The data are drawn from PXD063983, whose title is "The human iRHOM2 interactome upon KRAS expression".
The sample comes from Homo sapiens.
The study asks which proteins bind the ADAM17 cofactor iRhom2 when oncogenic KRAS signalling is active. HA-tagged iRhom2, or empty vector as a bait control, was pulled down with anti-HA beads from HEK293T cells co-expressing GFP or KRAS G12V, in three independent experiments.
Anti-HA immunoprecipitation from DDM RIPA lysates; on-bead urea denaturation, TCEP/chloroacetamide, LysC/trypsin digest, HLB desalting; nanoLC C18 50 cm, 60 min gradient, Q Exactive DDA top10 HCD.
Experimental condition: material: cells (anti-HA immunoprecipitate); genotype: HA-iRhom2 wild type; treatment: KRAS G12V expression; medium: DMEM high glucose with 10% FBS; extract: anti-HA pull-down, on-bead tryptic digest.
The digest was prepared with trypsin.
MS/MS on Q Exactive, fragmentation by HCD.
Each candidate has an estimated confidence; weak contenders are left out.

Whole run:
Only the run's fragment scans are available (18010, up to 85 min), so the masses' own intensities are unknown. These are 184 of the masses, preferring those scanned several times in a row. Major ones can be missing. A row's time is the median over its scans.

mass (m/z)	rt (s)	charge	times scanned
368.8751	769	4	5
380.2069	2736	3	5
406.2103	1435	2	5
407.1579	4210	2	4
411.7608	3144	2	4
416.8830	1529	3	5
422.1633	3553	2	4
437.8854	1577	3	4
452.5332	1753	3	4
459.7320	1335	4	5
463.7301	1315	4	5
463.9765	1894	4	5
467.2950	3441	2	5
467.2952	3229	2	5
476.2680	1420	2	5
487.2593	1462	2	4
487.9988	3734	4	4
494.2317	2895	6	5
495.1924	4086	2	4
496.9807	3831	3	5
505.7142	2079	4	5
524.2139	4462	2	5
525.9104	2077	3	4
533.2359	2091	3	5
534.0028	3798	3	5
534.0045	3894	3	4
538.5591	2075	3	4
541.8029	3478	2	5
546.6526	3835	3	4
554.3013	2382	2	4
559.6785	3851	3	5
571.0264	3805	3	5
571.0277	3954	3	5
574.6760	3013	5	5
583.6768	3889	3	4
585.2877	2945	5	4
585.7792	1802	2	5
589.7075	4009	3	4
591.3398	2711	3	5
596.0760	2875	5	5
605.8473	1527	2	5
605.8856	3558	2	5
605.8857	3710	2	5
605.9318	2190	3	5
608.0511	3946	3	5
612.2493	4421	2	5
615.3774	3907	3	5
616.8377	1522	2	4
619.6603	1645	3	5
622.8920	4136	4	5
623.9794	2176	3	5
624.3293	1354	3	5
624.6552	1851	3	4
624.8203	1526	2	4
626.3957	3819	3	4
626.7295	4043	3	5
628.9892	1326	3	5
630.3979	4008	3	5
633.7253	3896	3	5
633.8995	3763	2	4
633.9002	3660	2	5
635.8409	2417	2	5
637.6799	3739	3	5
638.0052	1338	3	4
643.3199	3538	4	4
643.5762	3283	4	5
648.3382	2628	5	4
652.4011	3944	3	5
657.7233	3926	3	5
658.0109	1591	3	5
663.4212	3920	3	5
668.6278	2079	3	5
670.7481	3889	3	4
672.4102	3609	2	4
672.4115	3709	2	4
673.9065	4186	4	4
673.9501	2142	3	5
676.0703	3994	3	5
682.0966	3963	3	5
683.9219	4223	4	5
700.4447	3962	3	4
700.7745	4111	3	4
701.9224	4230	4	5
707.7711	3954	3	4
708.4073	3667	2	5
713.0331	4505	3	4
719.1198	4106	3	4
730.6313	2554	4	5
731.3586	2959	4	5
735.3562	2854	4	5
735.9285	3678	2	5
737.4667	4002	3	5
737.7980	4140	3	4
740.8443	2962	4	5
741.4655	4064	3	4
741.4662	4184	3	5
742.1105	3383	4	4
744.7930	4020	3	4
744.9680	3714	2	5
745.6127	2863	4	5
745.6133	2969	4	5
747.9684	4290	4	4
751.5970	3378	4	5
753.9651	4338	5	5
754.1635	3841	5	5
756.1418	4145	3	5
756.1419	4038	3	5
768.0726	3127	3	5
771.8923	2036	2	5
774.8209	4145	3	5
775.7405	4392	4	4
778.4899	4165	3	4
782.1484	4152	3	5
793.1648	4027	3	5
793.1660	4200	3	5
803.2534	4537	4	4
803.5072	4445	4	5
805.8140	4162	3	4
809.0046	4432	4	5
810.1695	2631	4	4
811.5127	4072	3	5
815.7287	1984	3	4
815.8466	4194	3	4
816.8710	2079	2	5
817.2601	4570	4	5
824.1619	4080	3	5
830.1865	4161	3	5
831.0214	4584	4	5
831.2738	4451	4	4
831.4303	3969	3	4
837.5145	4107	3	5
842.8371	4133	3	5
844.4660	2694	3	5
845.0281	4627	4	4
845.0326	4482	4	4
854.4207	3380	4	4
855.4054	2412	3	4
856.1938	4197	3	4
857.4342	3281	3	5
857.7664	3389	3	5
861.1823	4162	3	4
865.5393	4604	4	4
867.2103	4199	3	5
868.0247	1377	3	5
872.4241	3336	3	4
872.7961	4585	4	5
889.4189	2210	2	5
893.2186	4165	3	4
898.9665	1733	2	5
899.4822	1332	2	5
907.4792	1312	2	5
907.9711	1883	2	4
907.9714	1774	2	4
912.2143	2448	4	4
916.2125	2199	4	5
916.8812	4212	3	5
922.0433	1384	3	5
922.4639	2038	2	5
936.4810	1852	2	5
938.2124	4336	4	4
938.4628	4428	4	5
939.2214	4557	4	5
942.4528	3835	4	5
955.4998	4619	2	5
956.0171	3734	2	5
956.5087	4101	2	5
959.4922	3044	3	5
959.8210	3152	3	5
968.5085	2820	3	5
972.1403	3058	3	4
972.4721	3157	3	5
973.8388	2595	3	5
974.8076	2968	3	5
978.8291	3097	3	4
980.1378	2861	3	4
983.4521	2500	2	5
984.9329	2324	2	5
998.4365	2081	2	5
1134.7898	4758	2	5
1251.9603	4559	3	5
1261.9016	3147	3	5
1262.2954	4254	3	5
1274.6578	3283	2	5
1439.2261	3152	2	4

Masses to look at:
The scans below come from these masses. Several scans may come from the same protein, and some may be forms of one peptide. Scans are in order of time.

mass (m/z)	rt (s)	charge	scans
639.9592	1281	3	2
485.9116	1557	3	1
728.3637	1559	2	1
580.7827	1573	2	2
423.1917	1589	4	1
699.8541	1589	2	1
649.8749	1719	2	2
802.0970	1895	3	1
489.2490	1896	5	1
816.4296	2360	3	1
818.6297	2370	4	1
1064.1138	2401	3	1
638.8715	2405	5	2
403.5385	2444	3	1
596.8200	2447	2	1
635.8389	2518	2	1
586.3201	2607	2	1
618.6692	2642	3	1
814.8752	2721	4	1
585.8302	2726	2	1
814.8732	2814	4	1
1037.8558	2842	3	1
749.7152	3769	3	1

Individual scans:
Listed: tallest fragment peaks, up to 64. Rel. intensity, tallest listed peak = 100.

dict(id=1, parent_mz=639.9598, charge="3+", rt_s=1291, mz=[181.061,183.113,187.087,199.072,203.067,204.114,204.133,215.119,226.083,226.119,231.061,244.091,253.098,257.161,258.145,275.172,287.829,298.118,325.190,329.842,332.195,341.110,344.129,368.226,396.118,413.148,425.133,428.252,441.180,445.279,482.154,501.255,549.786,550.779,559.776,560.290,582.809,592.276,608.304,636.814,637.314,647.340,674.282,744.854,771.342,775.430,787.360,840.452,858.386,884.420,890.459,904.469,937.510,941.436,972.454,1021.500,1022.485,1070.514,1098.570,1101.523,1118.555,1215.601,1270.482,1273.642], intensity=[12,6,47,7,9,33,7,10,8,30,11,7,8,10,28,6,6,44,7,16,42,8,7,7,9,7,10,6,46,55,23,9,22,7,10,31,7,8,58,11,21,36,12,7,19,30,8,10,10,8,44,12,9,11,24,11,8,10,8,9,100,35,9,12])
Likeliest peptide: WQDDTGPPMDKSDLGQK
Estimated confidence: 99%
Explained peaks: internal-SD = 203.067, internal-DD = 231.061, internal-QD = 244.091, y2-H2O = 257.161, y2-NH3 = 258.145, y2 = 275.172, b2-NH3 = 298.118, y3 = 332.195, internal-PMD = 344.129, b3-NH3 = 413.148, y4-NH3 = 428.252, internal-PPMD = 441.180, y4 = 445.279, y10-H2O 2+ = 550.779, y10 2+ = 559.776, y11 2+ = 608.304, y12 2+ = 636.814, y6 = 647.340, internal-PMDKSD = 674.282, y14 2+ = 744.854, y7 = 775.430, y8 = 890.459, y9 = 1021.500, y10-NH3 = 1101.523, y10 = 1118.555, y11 = 1215.601

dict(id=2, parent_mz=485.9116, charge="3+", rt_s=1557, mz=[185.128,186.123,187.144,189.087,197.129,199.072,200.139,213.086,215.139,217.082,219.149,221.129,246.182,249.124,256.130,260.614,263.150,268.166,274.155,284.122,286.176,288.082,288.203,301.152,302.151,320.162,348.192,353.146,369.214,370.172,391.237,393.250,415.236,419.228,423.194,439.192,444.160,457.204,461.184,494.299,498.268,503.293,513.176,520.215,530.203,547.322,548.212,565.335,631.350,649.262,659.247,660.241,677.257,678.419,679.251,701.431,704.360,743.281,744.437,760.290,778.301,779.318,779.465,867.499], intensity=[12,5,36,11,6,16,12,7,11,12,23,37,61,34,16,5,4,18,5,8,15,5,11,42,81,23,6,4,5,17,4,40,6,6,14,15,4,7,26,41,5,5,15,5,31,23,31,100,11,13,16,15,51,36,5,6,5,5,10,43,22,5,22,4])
Likeliest peptide: [Carbamidomethyl]-KDC[Carbamidomethyl]SETLATFVK
Estimated confidence: 75%
Other contenders: K[Carbamidomethyl]DC[Carbamidomethyl]SETLATFVK 10%
Explained peaks for the leading candidate: internal-LA = 185.128, b1 = 186.123, internal-TL-CO = 187.144, internal-SE-CO = 189.087, y3 2+ = 197.129, internal-SE-H2O = 199.072, internal-TL = 215.139, internal-SE = 217.082, internal-TF-CO = 221.129, y2 = 246.182, internal-TF = 249.124, internal-TLA-H2O = 268.166, b2-NH3 = 284.122, internal-TLA = 286.176, b2 = 301.152, internal-ATF-H2O = 302.151, internal-ATF = 320.162, internal-TFV = 348.192, y3 = 393.250, internal-ATFV = 419.228, b3-NH3 = 444.160, b3 = 461.184, y4 = 494.299, y9 2+ = 498.268, a4 = 520.215, b4-H2O = 530.203, y5-H2O = 547.322, b4 = 548.212, y5 = 565.335, a5 = 649.262, b5-H2O = 659.247, b5 = 677.257, y6 = 678.419, b6-H2O = 760.290, b6 = 778.301, y7 = 779.465

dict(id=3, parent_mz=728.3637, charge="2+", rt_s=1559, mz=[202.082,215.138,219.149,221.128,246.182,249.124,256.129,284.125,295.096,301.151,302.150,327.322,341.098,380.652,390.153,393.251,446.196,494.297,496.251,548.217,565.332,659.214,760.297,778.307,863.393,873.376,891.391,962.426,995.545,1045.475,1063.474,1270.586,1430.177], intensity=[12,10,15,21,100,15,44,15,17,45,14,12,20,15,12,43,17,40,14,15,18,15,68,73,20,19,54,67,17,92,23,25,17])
Likeliest peptide: K[Carbamidomethyl]DC[Carbamidomethyl]SETLATFVK
Estimated confidence: 50%
Other contenders: [Carbamidomethyl]-KDC[Carbamidomethyl]SETLATFVK 35%
Explained peaks for the leading candidate: internal-TL = 215.138, internal-TF-CO = 221.128, y2 = 246.182, internal-TF = 249.124, b2-NH3 = 284.125, b2 = 301.151, b6-H2O 2+ = 380.652, y3 = 393.251, b7 2+ = 446.196, y4 = 494.297, b4 = 548.217, y5 = 565.332, b6-H2O = 760.297, b6 = 778.307, a7 = 863.393, b7-H2O = 873.376, b7 = 891.391, b8 = 962.426, y9 = 995.545, b9-H2O = 1045.475, b9 = 1063.474, y11 = 1270.586

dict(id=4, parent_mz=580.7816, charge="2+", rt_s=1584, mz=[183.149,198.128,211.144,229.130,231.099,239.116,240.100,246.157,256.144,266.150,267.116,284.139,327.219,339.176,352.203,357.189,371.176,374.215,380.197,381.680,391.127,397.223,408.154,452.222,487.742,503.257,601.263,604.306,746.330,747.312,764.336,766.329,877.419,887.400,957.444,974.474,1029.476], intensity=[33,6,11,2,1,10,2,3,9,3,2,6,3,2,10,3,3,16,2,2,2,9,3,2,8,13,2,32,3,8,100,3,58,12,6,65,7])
Likeliest peptide: WPIC[Carbamidomethyl]TEQAR
Estimated confidence: 99%
Explained peaks: internal-PI-CO = 183.149, internal-PI = 211.144, y2-NH3 = 229.130, internal-TE = 231.099, y2 = 246.157, a2 = 256.144, b2 = 284.139, y3-NH3 = 357.189, internal-PIC[Carbamidomethyl] = 371.176, y3 = 374.215, internal-C[Carbamidomethyl]TE = 391.127, b3 = 397.223, y8 2+ = 487.742, y4 = 503.257, internal-PIC[Carbamidomethyl]TE = 601.263, y5 = 604.306, y6-H2O = 746.330, y6-NH3 = 747.312, y6 = 764.336, y7 = 877.419, y8-NH3 = 957.444, y8 = 974.474

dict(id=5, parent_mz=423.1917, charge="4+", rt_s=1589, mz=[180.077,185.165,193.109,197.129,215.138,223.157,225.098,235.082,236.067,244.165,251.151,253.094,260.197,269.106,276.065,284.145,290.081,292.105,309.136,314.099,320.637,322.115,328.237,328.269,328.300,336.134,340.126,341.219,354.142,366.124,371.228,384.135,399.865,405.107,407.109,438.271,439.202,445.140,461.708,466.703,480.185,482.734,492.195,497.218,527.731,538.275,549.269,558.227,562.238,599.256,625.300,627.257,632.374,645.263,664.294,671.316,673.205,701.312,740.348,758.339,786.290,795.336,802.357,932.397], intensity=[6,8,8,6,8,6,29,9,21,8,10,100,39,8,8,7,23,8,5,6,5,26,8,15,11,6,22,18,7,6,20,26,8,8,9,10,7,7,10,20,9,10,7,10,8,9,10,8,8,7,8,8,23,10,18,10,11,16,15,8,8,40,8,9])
Likeliest peptide: SN[Deamidated]HTGFLHMDC[Carbamidomethyl]EIK
Estimated confidence: 95%
Explained peaks: y2 = 260.197, b3-H2O = 322.115, b3 = 340.126, internal-N[Deamidated]HT = 354.142, y3-H2O = 371.228, internal-HMD = 384.135, internal-DC[Carbamidomethyl]E = 405.107, internal-MDC[Carbamidomethyl] = 407.109, b8-H2O 2+ = 439.202, y7 2+ = 466.703, b5-H2O = 480.185, internal-LHMD = 497.218, y4 = 549.269, b10-H2O 2+ = 562.238, b6-H2O = 627.257, b6 = 645.263, y5 = 664.294, b7-H2O = 740.348, b7 = 758.339, y6 = 795.336, y7 = 932.397

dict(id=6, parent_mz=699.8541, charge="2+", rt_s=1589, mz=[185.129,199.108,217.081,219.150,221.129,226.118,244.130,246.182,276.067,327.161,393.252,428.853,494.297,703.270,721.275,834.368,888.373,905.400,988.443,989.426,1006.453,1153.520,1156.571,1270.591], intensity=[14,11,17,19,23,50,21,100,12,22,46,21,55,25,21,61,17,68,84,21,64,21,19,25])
Likeliest peptide: KDC[Carbamidomethyl]SETLATFVK
Estimated confidence: 99%
Explained peaks: internal-LA = 185.129, internal-SE = 217.081, b2-H2O = 226.118, b2 = 244.130, y2 = 246.182, internal-DC[Carbamidomethyl] = 276.067, y3 = 393.252, y4 = 494.297, b6-H2O = 703.270, b6 = 721.275, b7 = 834.368, b8-NH3 = 888.373, b8 = 905.400, b9-H2O = 988.443, b9-NH3 = 989.426, b9 = 1006.453, b10 = 1153.520, y11 = 1270.591

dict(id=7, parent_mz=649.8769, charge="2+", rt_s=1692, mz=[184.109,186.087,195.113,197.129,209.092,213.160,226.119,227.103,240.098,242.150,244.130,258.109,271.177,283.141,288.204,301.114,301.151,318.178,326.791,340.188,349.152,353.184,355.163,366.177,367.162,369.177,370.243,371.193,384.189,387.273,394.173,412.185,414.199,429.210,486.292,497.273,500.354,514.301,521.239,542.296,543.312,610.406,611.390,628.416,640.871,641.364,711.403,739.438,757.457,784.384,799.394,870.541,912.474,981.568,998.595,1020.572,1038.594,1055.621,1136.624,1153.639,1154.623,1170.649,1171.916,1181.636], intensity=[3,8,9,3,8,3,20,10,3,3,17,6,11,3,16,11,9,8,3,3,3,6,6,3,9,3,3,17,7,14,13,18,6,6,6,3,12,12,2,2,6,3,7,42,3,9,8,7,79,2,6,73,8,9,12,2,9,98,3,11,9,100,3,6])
Likeliest peptide: KDGQIEQLVLR
Estimated confidence: 99%
Explained peaks: internal-GQ = 186.087, internal-LV = 213.160, b2-H2O = 226.119, b2-NH3 = 227.103, internal-EQ-H2O = 240.098, internal-QI = 242.150, b2 = 244.130, internal-EQ = 258.109, y2-NH3 = 271.177, b3-H2O = 283.141, y2 = 288.204, internal-DGQ = 301.114, b3 = 301.151, internal-QIE-H2O = 353.184, y3-NH3 = 370.243, internal-QIE = 371.193, y3 = 387.273, b4-NH3 = 412.185, internal-DGQI = 414.199, b4 = 429.210, b9-H2O 2+ = 497.273, y4 = 500.354, a5 = 514.301, b5 = 542.296, y5-NH3 = 611.390, y5 = 628.416, precursor-H2O 2+ = 640.871, precursor-NH3 2+ = 641.364, y6 = 757.457, b7 = 799.394, y7 = 870.541, b8 = 912.474, y8-NH3 = 981.568, y8 = 998.595, y9-NH3 = 1038.594, y9 = 1055.621, y10 = 1170.649

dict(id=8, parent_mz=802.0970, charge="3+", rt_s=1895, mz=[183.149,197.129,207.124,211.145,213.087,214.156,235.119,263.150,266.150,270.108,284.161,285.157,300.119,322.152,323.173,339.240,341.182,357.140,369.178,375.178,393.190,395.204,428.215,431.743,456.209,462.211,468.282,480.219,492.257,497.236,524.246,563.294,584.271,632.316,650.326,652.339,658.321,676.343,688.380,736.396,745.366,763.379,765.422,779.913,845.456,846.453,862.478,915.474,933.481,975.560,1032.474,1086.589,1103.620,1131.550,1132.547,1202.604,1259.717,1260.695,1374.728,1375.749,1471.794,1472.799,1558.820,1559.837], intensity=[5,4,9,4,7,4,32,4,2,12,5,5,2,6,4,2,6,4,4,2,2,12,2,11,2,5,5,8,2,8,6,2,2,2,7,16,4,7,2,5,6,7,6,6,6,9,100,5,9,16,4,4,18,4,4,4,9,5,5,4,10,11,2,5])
Likeliest peptide: GIPHSASPVSPDGVQIPLKEYGR
Estimated confidence: 99%
Explained peaks: internal-IP-CO = 183.149, internal-PV = 197.129, internal-PH-CO = 207.124, internal-IP = 211.145, internal-PD = 213.087, internal-PH = 235.119, internal-SPV-H2O = 266.150, internal-PDG = 270.108, internal-SPV = 284.161, internal-GVQ = 285.157, internal-SPD = 300.119, internal-PHS = 322.152, internal-PLK = 339.240, internal-SPDG = 357.140, internal-PDGV = 369.178, internal-PHSA = 393.190, y3 = 395.204, y7 2+ = 431.743, internal-PLKE = 468.282, internal-PHSAS = 480.219, b5 = 492.257, internal-PDGVQ = 497.236, y4 = 524.246, b6 = 563.294, b7-H2O = 632.316, b7 = 650.326, y5 = 652.339, y13 2+ = 736.396, b16-NH3 2+ = 763.379, y6 = 765.422, y14 2+ = 779.913, y7-NH3 = 845.456, b9 = 846.453, y7 = 862.478, b10-H2O = 915.474, b10 = 933.481, y8 = 975.560, y9-NH3 = 1086.589, y9 = 1103.620, y11 = 1259.717, y12 = 1374.728, y13 = 1471.794, y13 iso1 = 1472.799, y14 = 1558.820

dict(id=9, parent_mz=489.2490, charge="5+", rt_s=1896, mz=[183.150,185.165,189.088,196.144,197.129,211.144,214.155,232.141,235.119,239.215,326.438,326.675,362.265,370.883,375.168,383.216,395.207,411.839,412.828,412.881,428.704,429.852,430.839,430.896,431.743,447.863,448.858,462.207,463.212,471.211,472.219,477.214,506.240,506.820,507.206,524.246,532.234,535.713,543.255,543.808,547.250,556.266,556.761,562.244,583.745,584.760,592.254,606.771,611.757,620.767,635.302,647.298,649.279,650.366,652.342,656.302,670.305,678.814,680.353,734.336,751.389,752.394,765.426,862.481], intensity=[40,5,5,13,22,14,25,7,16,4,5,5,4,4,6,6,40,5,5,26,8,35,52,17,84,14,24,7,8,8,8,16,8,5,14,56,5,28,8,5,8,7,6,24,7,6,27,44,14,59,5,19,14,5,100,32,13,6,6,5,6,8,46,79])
Likeliest peptide: GIPHSASPVSPDGVQIPLKEYGR and a calcium ion in place of two protons (+37.947 Da), position not fixed by the fragments
Estimated confidence: 40%
Other contenders: something else 60%
Explained peaks: internal-IP-CO = 183.150, internal-PV = 197.129, internal-IP = 211.144, y2 = 232.141, internal-PH = 235.119, y5 2+ = 326.675, y6 2+ = 383.216, y3 = 395.207, y7 2+ = 431.743, y4-H2O = 506.240, y4 = 524.246, y9-NH3 2+ = 543.808, b12 2+ = 592.254, b13-H2O 2+ = 611.757, b13 2+ = 620.767, y5 = 652.342, b14 2+ = 670.305, b15 2+ = 734.336, y6 = 765.426, y7 = 862.481

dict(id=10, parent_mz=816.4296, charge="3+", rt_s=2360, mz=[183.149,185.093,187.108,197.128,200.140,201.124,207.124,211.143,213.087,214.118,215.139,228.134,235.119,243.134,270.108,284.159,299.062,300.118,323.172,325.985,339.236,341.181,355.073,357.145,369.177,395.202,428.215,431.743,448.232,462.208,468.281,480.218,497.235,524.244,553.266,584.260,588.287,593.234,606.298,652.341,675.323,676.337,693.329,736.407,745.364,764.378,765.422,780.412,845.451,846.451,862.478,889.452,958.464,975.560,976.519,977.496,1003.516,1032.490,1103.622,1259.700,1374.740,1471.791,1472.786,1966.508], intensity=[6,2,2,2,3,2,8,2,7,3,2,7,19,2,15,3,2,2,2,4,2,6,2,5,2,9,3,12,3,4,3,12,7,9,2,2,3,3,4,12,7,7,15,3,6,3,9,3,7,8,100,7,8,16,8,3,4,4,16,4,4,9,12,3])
Against scan 8, the neutral mass is about 43.00 Da heavier. The peaks in common include scan 8's y7, y7 2+, y8, y9, y11, y12, y13 and y13 2+. Moved by the same mass: scan 8's b6 to 606.298, b7 to 693.329, b9 to 889.452.
Likeliest peptide: [Carbamyl]-GIPHSASPVSPDGVQIPLKEYGR
Estimated confidence: 85%
Other contenders: something else 15%
Explained peaks: internal-IP-CO = 183.149, internal-SP = 185.093, internal-VS = 187.108, internal-PV = 197.128, internal-VQ-CO = 200.140, internal-PH-CO = 207.124, internal-IP = 211.143, internal-PD = 213.087, b2 = 214.118, internal-VQ = 228.134, internal-PH = 235.119, internal-PDG = 270.108, internal-SPV = 284.159, internal-SPD = 300.118, internal-PLK = 339.236, internal-PDGV = 369.177, y3 = 395.202, y7 2+ = 431.743, b4 = 448.232, internal-PLKE = 468.281, internal-PHSAS = 480.218, internal-PDGVQ = 497.235, y4 = 524.244, b6-H2O = 588.287, b6 = 606.298, y5 = 652.341, b7-H2O = 675.323, b7 = 693.329, y13 2+ = 736.407, y6 = 765.422, y7-NH3 = 845.451, y7 = 862.478, b9 = 889.452, b10-H2O = 958.464, y8 = 975.560, y9 = 1103.622, y11 = 1259.700, y12 = 1374.740, y13 = 1471.791, y13 iso1 = 1472.786

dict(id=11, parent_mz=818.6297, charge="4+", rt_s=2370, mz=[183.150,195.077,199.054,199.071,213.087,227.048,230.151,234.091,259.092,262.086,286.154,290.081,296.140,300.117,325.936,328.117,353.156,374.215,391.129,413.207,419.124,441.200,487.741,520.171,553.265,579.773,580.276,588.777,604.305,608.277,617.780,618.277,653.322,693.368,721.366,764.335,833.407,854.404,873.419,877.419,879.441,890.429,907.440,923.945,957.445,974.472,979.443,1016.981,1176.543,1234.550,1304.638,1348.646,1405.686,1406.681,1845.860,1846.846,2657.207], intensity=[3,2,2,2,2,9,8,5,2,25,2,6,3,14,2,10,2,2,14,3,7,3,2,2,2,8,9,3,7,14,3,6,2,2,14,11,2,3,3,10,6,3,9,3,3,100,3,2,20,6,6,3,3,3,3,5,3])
Likeliest peptide: TC[Carbamidomethyl]EEPASSGAHIWPDDITKW[Oxidation]PIC[Carbamidomethyl]TEQAR
Estimated confidence: 40%
Other contenders: something else 60%
Explained peaks: internal-PD = 213.087, internal-TK = 230.151, a2 = 234.091, internal-EE = 259.092, b2 = 262.086, internal-C[Carbamidomethyl]E = 290.081, internal-PDD = 328.117, internal-SGAH = 353.156, y3 = 374.215, b3 = 391.129, internal-C[Carbamidomethyl]EE = 419.124, internal-PDDI = 441.200, y8 2+ = 487.741, b4 = 520.171, y9-H2O 2+ = 579.773, y9-H2O 2+ iso1 = 580.276, y9 2+ = 588.777, y5 = 604.305, y6 = 764.335, y7 = 877.419, y8-NH3 = 957.445, y8 = 974.472, y9 = 1176.543, y10 = 1304.638, y11 = 1405.686, y11 iso1 = 1406.681

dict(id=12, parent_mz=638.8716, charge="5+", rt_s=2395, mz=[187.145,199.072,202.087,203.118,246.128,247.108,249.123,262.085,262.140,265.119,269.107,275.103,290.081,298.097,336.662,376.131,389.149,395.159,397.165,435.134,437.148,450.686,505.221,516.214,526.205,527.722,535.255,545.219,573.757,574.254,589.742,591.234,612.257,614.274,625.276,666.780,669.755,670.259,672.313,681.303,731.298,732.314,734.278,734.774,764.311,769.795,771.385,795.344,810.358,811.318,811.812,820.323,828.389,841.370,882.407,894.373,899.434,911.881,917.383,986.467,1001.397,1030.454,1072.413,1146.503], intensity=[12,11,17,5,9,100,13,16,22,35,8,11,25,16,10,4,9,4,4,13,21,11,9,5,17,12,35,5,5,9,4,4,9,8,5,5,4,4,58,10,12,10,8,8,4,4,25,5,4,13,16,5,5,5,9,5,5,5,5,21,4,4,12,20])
Likeliest peptide: EYC[Carbamidomethyl]EFMHGYFHEEATLC[Carbamidomethyl]SQVHC[Carbamidomethyl]LDK
Estimated confidence: 90%
Explained peaks: y2 = 262.140, a2 = 265.119, b2-H2O = 275.103, y5 2+ = 336.662, internal-C[Carbamidomethyl]SQ = 376.131, internal-C[Carbamidomethyl]LD = 389.149, internal-VHC[Carbamidomethyl] = 397.165, b3-H2O = 435.134, internal-C[Carbamidomethyl]EF = 437.148, internal-HGYF = 505.221, internal-HC[Carbamidomethyl]LD = 526.205, y4 = 535.255, internal-EFMH = 545.219, y9 2+ = 573.757, y5 = 672.313, y6 = 771.385, y7-NH3 = 882.407, y7 = 899.434, y8 = 986.467, y9 = 1146.503

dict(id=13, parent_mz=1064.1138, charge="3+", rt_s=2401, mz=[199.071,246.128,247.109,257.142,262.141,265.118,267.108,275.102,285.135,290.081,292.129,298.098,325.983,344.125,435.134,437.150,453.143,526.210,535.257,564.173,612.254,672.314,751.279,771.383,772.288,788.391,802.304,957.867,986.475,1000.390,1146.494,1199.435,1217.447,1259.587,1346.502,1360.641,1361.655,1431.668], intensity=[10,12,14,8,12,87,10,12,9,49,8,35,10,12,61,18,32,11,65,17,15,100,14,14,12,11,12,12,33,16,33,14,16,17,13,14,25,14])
Same neutral mass as scan 12, in a different charge state and at about the same time. The peaks in common include scan 12's y2, y4, y5, y6, y8 and y9.
Likeliest peptide: EYC[Carbamidomethyl]EFMHGYFHEEATLC[Carbamidomethyl]SQVHC[Carbamidomethyl]LDK
Estimated confidence: 99%
Explained peaks: internal-FH-CO = 257.142, y2 = 262.141, a2 = 265.118, internal-HE = 267.108, b2-H2O = 275.102, internal-FH = 285.135, internal-C[Carbamidomethyl]E = 290.081, internal-HC[Carbamidomethyl] = 298.098, b3-H2O = 435.134, internal-C[Carbamidomethyl]EF = 437.150, b3 = 453.143, internal-HC[Carbamidomethyl]LD = 526.210, y4 = 535.257, b4-H2O = 564.173, y5 = 672.314, b11 2+ = 751.279, y6 = 771.383, y8 = 986.475, y9 = 1146.494, b9-H2O = 1199.435, b9 = 1217.447, y10 = 1259.587, b10-H2O = 1346.502, y11 = 1360.641, y12 = 1431.668

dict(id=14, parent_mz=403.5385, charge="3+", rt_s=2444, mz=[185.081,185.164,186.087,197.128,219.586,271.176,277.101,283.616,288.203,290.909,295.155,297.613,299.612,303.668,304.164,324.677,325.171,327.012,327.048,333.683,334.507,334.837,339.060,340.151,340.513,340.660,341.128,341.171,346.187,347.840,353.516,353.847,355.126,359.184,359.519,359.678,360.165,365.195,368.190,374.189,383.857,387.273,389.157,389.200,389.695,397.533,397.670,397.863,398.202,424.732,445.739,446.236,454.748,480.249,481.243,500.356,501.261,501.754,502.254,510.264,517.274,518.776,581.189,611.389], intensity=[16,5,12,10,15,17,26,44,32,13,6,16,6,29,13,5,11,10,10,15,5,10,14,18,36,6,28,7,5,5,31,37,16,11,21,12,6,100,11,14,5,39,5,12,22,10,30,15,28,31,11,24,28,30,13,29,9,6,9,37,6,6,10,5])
Against scan 7, this peptide measures about 90.15 Da lighter. The peaks in common include that scan's y2, y3 and y4.
Likeliest peptide: DGQIEQLVLR and a calcium ion in place of two protons (+37.947 Da), position not fixed by the fragments
Estimated confidence: 90%
Explained peaks: y2-NH3 = 271.176, y2 = 288.203, y8 3+ = 346.187, y9 3+ = 365.195, y3 = 387.273, y6-H2O 2+ = 389.200, y6-NH3 2+ = 389.695, precursor-H2O 3+ = 397.533, precursor-NH3 3+ = 397.863, y6 2+ = 398.202, y7-H2O 2+ = 445.739, y7-NH3 2+ = 446.236, y7 2+ = 454.748, y4 = 500.356, y8-NH3 2+ = 510.264, y8 2+ = 518.776, b5 = 581.189, y5-NH3 = 611.389

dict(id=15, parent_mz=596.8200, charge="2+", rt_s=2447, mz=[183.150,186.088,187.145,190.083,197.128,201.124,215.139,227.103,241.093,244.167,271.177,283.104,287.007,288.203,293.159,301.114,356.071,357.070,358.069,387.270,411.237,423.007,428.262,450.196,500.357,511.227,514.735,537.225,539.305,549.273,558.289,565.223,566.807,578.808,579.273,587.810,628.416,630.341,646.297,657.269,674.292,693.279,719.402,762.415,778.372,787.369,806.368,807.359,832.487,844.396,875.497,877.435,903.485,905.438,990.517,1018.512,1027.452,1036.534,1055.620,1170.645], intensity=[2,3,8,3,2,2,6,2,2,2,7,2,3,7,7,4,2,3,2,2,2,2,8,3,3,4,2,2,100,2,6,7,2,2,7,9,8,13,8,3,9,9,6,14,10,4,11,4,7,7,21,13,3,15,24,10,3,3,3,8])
Compared with scan 14, this peptide measures about 15.97 Da lighter. Recurring here: that scan's y2, y3 and y4. Moved by the same mass: scan 14's b5 to 565.223.
Likeliest peptide: DGQIEQLVLR + a sodium ion in place of a proton (+21.982 Da) (site open)
Estimated confidence: 90%
Explained peaks: internal-GQ = 186.088, y2-NH3 = 271.177, b3-H2O = 283.104, y2 = 288.203, b3 = 301.114, y3 = 387.270, internal-GQIE[Cation:Na] = 450.196, y4 = 500.357, a5 = 537.225, y9 2+ = 539.305, b5 = 565.223, precursor-H2O 2+ = 587.810, y5 = 628.416, b6 = 693.279, y6-NH3 = 762.415, a7 = 778.372, b7 = 806.368, y7-NH3 = 875.497, a8 = 877.435, b8 = 905.438, a9 = 990.517, b9 = 1018.512

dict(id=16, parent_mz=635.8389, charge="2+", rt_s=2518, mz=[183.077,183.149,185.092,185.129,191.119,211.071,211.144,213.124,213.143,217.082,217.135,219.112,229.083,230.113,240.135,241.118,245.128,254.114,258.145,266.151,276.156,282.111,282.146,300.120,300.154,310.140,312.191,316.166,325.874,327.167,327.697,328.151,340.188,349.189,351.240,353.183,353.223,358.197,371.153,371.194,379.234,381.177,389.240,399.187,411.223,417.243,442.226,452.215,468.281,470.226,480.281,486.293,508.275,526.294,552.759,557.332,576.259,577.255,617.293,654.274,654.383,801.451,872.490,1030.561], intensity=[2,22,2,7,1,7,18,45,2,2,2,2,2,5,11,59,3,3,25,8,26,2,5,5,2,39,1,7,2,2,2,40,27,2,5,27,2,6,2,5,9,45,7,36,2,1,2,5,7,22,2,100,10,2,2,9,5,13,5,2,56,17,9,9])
Likeliest peptide: no confident match

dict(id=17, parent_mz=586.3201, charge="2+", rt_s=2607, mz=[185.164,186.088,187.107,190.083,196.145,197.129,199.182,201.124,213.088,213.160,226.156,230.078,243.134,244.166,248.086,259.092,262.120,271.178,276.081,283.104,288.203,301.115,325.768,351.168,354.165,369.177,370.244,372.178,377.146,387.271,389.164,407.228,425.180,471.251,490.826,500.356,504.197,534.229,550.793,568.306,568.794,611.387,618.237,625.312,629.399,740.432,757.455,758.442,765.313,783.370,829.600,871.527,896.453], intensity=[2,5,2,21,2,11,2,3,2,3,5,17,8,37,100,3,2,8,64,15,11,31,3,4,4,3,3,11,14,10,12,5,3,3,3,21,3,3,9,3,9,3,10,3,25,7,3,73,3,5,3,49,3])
Against scan 15, this peptide measures about 21.00 Da lighter. The peaks in common include scan 15's b3, y2, y3 and y4.
Likeliest peptide: DGQIEQ[Deamidated]LVLR
Estimated confidence: 99%
Explained peaks: y2-NH3 = 271.178, b3-H2O = 283.104, y2 = 288.203, b3 = 301.115, internal-IEQ[Deamidated]-H2O = 354.165, y3-NH3 = 370.244, internal-IEQ[Deamidated] = 372.178, y3 = 387.271, y4 = 500.356, y5 = 629.399, y6-H2O = 740.432, y6 = 758.442, y7 = 871.527

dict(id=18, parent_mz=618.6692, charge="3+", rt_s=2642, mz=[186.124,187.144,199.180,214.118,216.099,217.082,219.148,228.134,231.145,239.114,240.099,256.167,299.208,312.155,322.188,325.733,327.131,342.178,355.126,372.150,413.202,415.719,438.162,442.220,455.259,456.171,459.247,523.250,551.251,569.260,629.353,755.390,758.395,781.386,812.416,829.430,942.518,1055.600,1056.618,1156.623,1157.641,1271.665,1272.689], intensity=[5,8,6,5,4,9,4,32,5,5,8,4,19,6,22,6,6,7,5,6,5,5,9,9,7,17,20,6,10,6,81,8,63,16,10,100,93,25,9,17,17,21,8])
Likeliest peptide: IGGVQQDTILAEGLHFR
Estimated confidence: 99%
Explained peaks: internal-GGV = 214.118, internal-DT = 217.082, b3 = 228.134, y2 = 322.188, internal-GGVQ = 342.178, internal-QQD = 372.150, y3-NH3 = 442.220, b5 = 455.259, y3 = 459.247, y5 = 629.353, y13-H2O 2+ = 755.390, y6 = 758.395, b8-H2O = 781.386, y7-NH3 = 812.416, y7 = 829.430, y8 = 942.518, y9 = 1055.600, y11 = 1271.665

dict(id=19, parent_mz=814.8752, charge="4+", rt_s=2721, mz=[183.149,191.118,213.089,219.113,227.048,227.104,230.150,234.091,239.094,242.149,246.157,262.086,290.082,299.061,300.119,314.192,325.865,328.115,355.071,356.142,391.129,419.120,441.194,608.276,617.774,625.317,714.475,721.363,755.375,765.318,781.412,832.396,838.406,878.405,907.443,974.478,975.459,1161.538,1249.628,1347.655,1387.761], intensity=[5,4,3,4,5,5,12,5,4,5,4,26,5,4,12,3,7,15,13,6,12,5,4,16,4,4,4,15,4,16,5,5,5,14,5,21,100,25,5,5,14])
Likeliest peptide: TC[Carbamidomethyl]EEPASSGAHIWPDDITKWPIC[Carbamidomethyl]TEQ[Deamidated]AR
Estimated confidence: 85%
Other contenders: something else 15%
Explained peaks: internal-PD = 213.089, internal-EP = 227.104, internal-TK = 230.150, a2 = 234.091, y2 = 246.157, b2 = 262.086, internal-C[Carbamidomethyl]E = 290.082, internal-PDD = 328.115, b3 = 391.129, y6 = 765.318, y7 = 878.405, y8 = 975.459, y9 = 1161.538

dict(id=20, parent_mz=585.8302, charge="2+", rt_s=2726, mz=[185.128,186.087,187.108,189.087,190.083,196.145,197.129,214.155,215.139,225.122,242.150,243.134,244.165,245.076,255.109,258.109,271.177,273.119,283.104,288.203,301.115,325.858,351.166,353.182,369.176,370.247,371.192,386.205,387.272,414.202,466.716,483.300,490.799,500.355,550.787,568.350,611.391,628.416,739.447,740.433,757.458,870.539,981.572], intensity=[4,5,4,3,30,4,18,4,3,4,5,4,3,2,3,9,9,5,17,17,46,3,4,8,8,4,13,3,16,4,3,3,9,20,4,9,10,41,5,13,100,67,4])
Compared with scan 17, the neutral mass is about 0.98 Da lighter. Shared peaks include that scan's b3, y2, y3 and y4. Shifted by that mass: that scan's y5 to 628.416, y6 to 757.458, y7 to 870.539.
Likeliest peptide: DGQIEQLVLR
Estimated confidence: 99%
Explained peaks: internal-GQ = 186.087, internal-QI-CO = 214.155, internal-IE-CO = 215.139, internal-IE-H2O = 225.122, internal-QI = 242.150, internal-IE = 243.134, internal-EQ = 258.109, y2-NH3 = 271.177, a3 = 273.119, b3-H2O = 283.104, y2 = 288.203, b3 = 301.115, internal-QIE-H2O = 353.182, y3-NH3 = 370.247, internal-QIE = 371.192, a4 = 386.205, y3 = 387.272, b4 = 414.202, y8-H2O 2+ = 490.799, y4 = 500.355, y5-NH3 = 611.391, y5 = 628.416, y6-H2O = 739.447, y6-NH3 = 740.433, y6 = 757.458, y7 = 870.539, y8-NH3 = 981.572

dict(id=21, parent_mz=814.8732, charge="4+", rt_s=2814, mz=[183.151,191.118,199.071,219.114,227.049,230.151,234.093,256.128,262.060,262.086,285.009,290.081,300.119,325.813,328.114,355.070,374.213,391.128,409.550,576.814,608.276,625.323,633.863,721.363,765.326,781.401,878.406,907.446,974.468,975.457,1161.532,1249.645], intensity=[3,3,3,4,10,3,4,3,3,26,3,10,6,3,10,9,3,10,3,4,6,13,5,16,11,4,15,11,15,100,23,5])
Likeliest peptide: TC[Carbamidomethyl]EEPASSGAHIWPDDITKWPIC[Carbamidomethyl]TEQ[Deamidated]AR
Estimated confidence: 45%
Other contenders: something else 55%
Explained peaks: internal-TK = 230.151, a2 = 234.093, internal-PAS = 256.128, b2 = 262.086, internal-C[Carbamidomethyl]E = 290.081, internal-PDD = 328.114, b3 = 391.128, y6 = 765.326, y7 = 878.406, y8 = 975.457, y9 = 1161.532

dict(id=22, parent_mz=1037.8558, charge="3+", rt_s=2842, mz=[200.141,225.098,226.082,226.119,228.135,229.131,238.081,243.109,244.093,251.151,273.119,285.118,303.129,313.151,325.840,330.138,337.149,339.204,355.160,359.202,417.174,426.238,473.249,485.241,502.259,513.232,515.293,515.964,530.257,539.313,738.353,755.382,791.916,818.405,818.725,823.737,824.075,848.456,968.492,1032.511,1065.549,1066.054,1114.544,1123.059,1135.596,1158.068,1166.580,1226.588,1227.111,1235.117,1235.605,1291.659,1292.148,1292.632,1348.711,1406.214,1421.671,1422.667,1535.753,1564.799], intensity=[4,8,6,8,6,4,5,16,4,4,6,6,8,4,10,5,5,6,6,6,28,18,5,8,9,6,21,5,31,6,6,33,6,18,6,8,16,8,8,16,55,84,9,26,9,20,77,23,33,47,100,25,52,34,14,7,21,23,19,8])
Likeliest peptide: no reliable match

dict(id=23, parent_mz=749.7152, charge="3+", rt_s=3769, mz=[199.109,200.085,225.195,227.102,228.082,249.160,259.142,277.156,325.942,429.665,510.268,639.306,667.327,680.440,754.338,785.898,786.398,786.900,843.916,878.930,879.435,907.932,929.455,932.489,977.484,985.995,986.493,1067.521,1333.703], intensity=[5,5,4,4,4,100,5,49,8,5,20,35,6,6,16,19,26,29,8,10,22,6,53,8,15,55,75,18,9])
Likeliest peptide: IYLTADNLVLNLQDESFTR with a sodium ion in place of a proton (+21.982 Da); the site is not settled
Estimated confidence: 40%
Other contenders: something else 60%
Explained peaks: a2 = 249.160, b2-H2O = 259.142, b2 = 277.156, y4 = 510.268, y5 = 639.306, y13 2+ = 785.898, y13 2+ iso1 = 786.398, y13 2+ iso2 = 786.900, y15 2+ = 878.930, y16 2+ = 929.455, y17-NH3 2+ = 977.484, y17 2+ = 985.995, y17 2+ iso1 = 986.493, y18 2+ = 1067.521

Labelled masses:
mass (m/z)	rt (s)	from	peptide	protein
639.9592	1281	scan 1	WQDDTGPPMDKSDLGQK	RHBDF2
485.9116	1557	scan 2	[Carbamidomethyl]-KDC[Carbamidomethyl]SETLATFVK (site uncertain)	RHBDF2
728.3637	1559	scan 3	K[Carbamidomethyl]DC[Carbamidomethyl]SETLATFVK (site uncertain)	RHBDF2
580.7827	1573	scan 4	WPIC[Carbamidomethyl]TEQAR	RHBDF2
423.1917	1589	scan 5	SN[Deamidated]HTGFLHMDC[Carbamidomethyl]EIK	RHBDF2
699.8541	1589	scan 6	KDC[Carbamidomethyl]SETLATFVK	RHBDF2
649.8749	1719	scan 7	KDGQIEQLVLR	RHBDF2
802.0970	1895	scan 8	GIPHSASPVSPDGVQIPLKEYGR	RHBDF2
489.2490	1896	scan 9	GIPHSASPVSPDGVQIPLKEYGR with a calcium ion in place of two protons (+37.947 Da); the site is not settled (only a guess)	RHBDF2, if the peptide is right
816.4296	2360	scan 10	[Carbamyl]-GIPHSASPVSPDGVQIPLKEYGR	RHBDF2
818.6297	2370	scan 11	TC[Carbamidomethyl]EEPASSGAHIWPDDITKW[Oxidation]PIC[Carbamidomethyl]TEQAR (only a guess)	RHBDF2, if the peptide is right
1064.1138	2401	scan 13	EYC[Carbamidomethyl]EFMHGYFHEEATLC[Carbamidomethyl]SQVHC[Carbamidomethyl]LDK	RHBDF2
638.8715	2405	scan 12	EYC[Carbamidomethyl]EFMHGYFHEEATLC[Carbamidomethyl]SQVHC[Carbamidomethyl]LDK	RHBDF2
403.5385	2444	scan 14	DGQIEQLVLR and a calcium ion in place of two protons (+37.947 Da), position not fixed by the fragments	RHBDF2
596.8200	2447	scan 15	DGQIEQLVLR + a sodium ion in place of a proton (+21.982 Da) (site open)	RHBDF2
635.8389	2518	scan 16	not assigned	-
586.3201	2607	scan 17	DGQIEQ[Deamidated]LVLR	RHBDF2
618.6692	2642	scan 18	IGGVQQDTILAEGLHFR	PHB2
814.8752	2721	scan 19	TC[Carbamidomethyl]EEPASSGAHIWPDDITKWPIC[Carbamidomethyl]TEQ[Deamidated]AR	RHBDF2
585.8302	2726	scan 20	DGQIEQLVLR	RHBDF2
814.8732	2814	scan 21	TC[Carbamidomethyl]EEPASSGAHIWPDDITKWPIC[Carbamidomethyl]TEQ[Deamidated]AR (only a guess)	RHBDF2, if the peptide is right
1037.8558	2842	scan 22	not assigned	-
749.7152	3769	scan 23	IYLTADNLVLNLQDESFTR and a sodium ion in place of a proton (+21.982 Da), position not fixed by the fragments (only a guess)	PHB2, if the peptide is right

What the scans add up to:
- Scans 1, 2, 3, 4, 5, 6, 7, 8, 10, 12, 13, 14, 15, 17, 19 and 20: 9 peptides of Inactive rhomboid protein 2 (RHBDF2, Q6PJF5). These scans cover residues 319-341, 479-489, 514-542, 555-596 and 614-638 of its 856 residues. Scans 9, 11 and 21 may belong here too.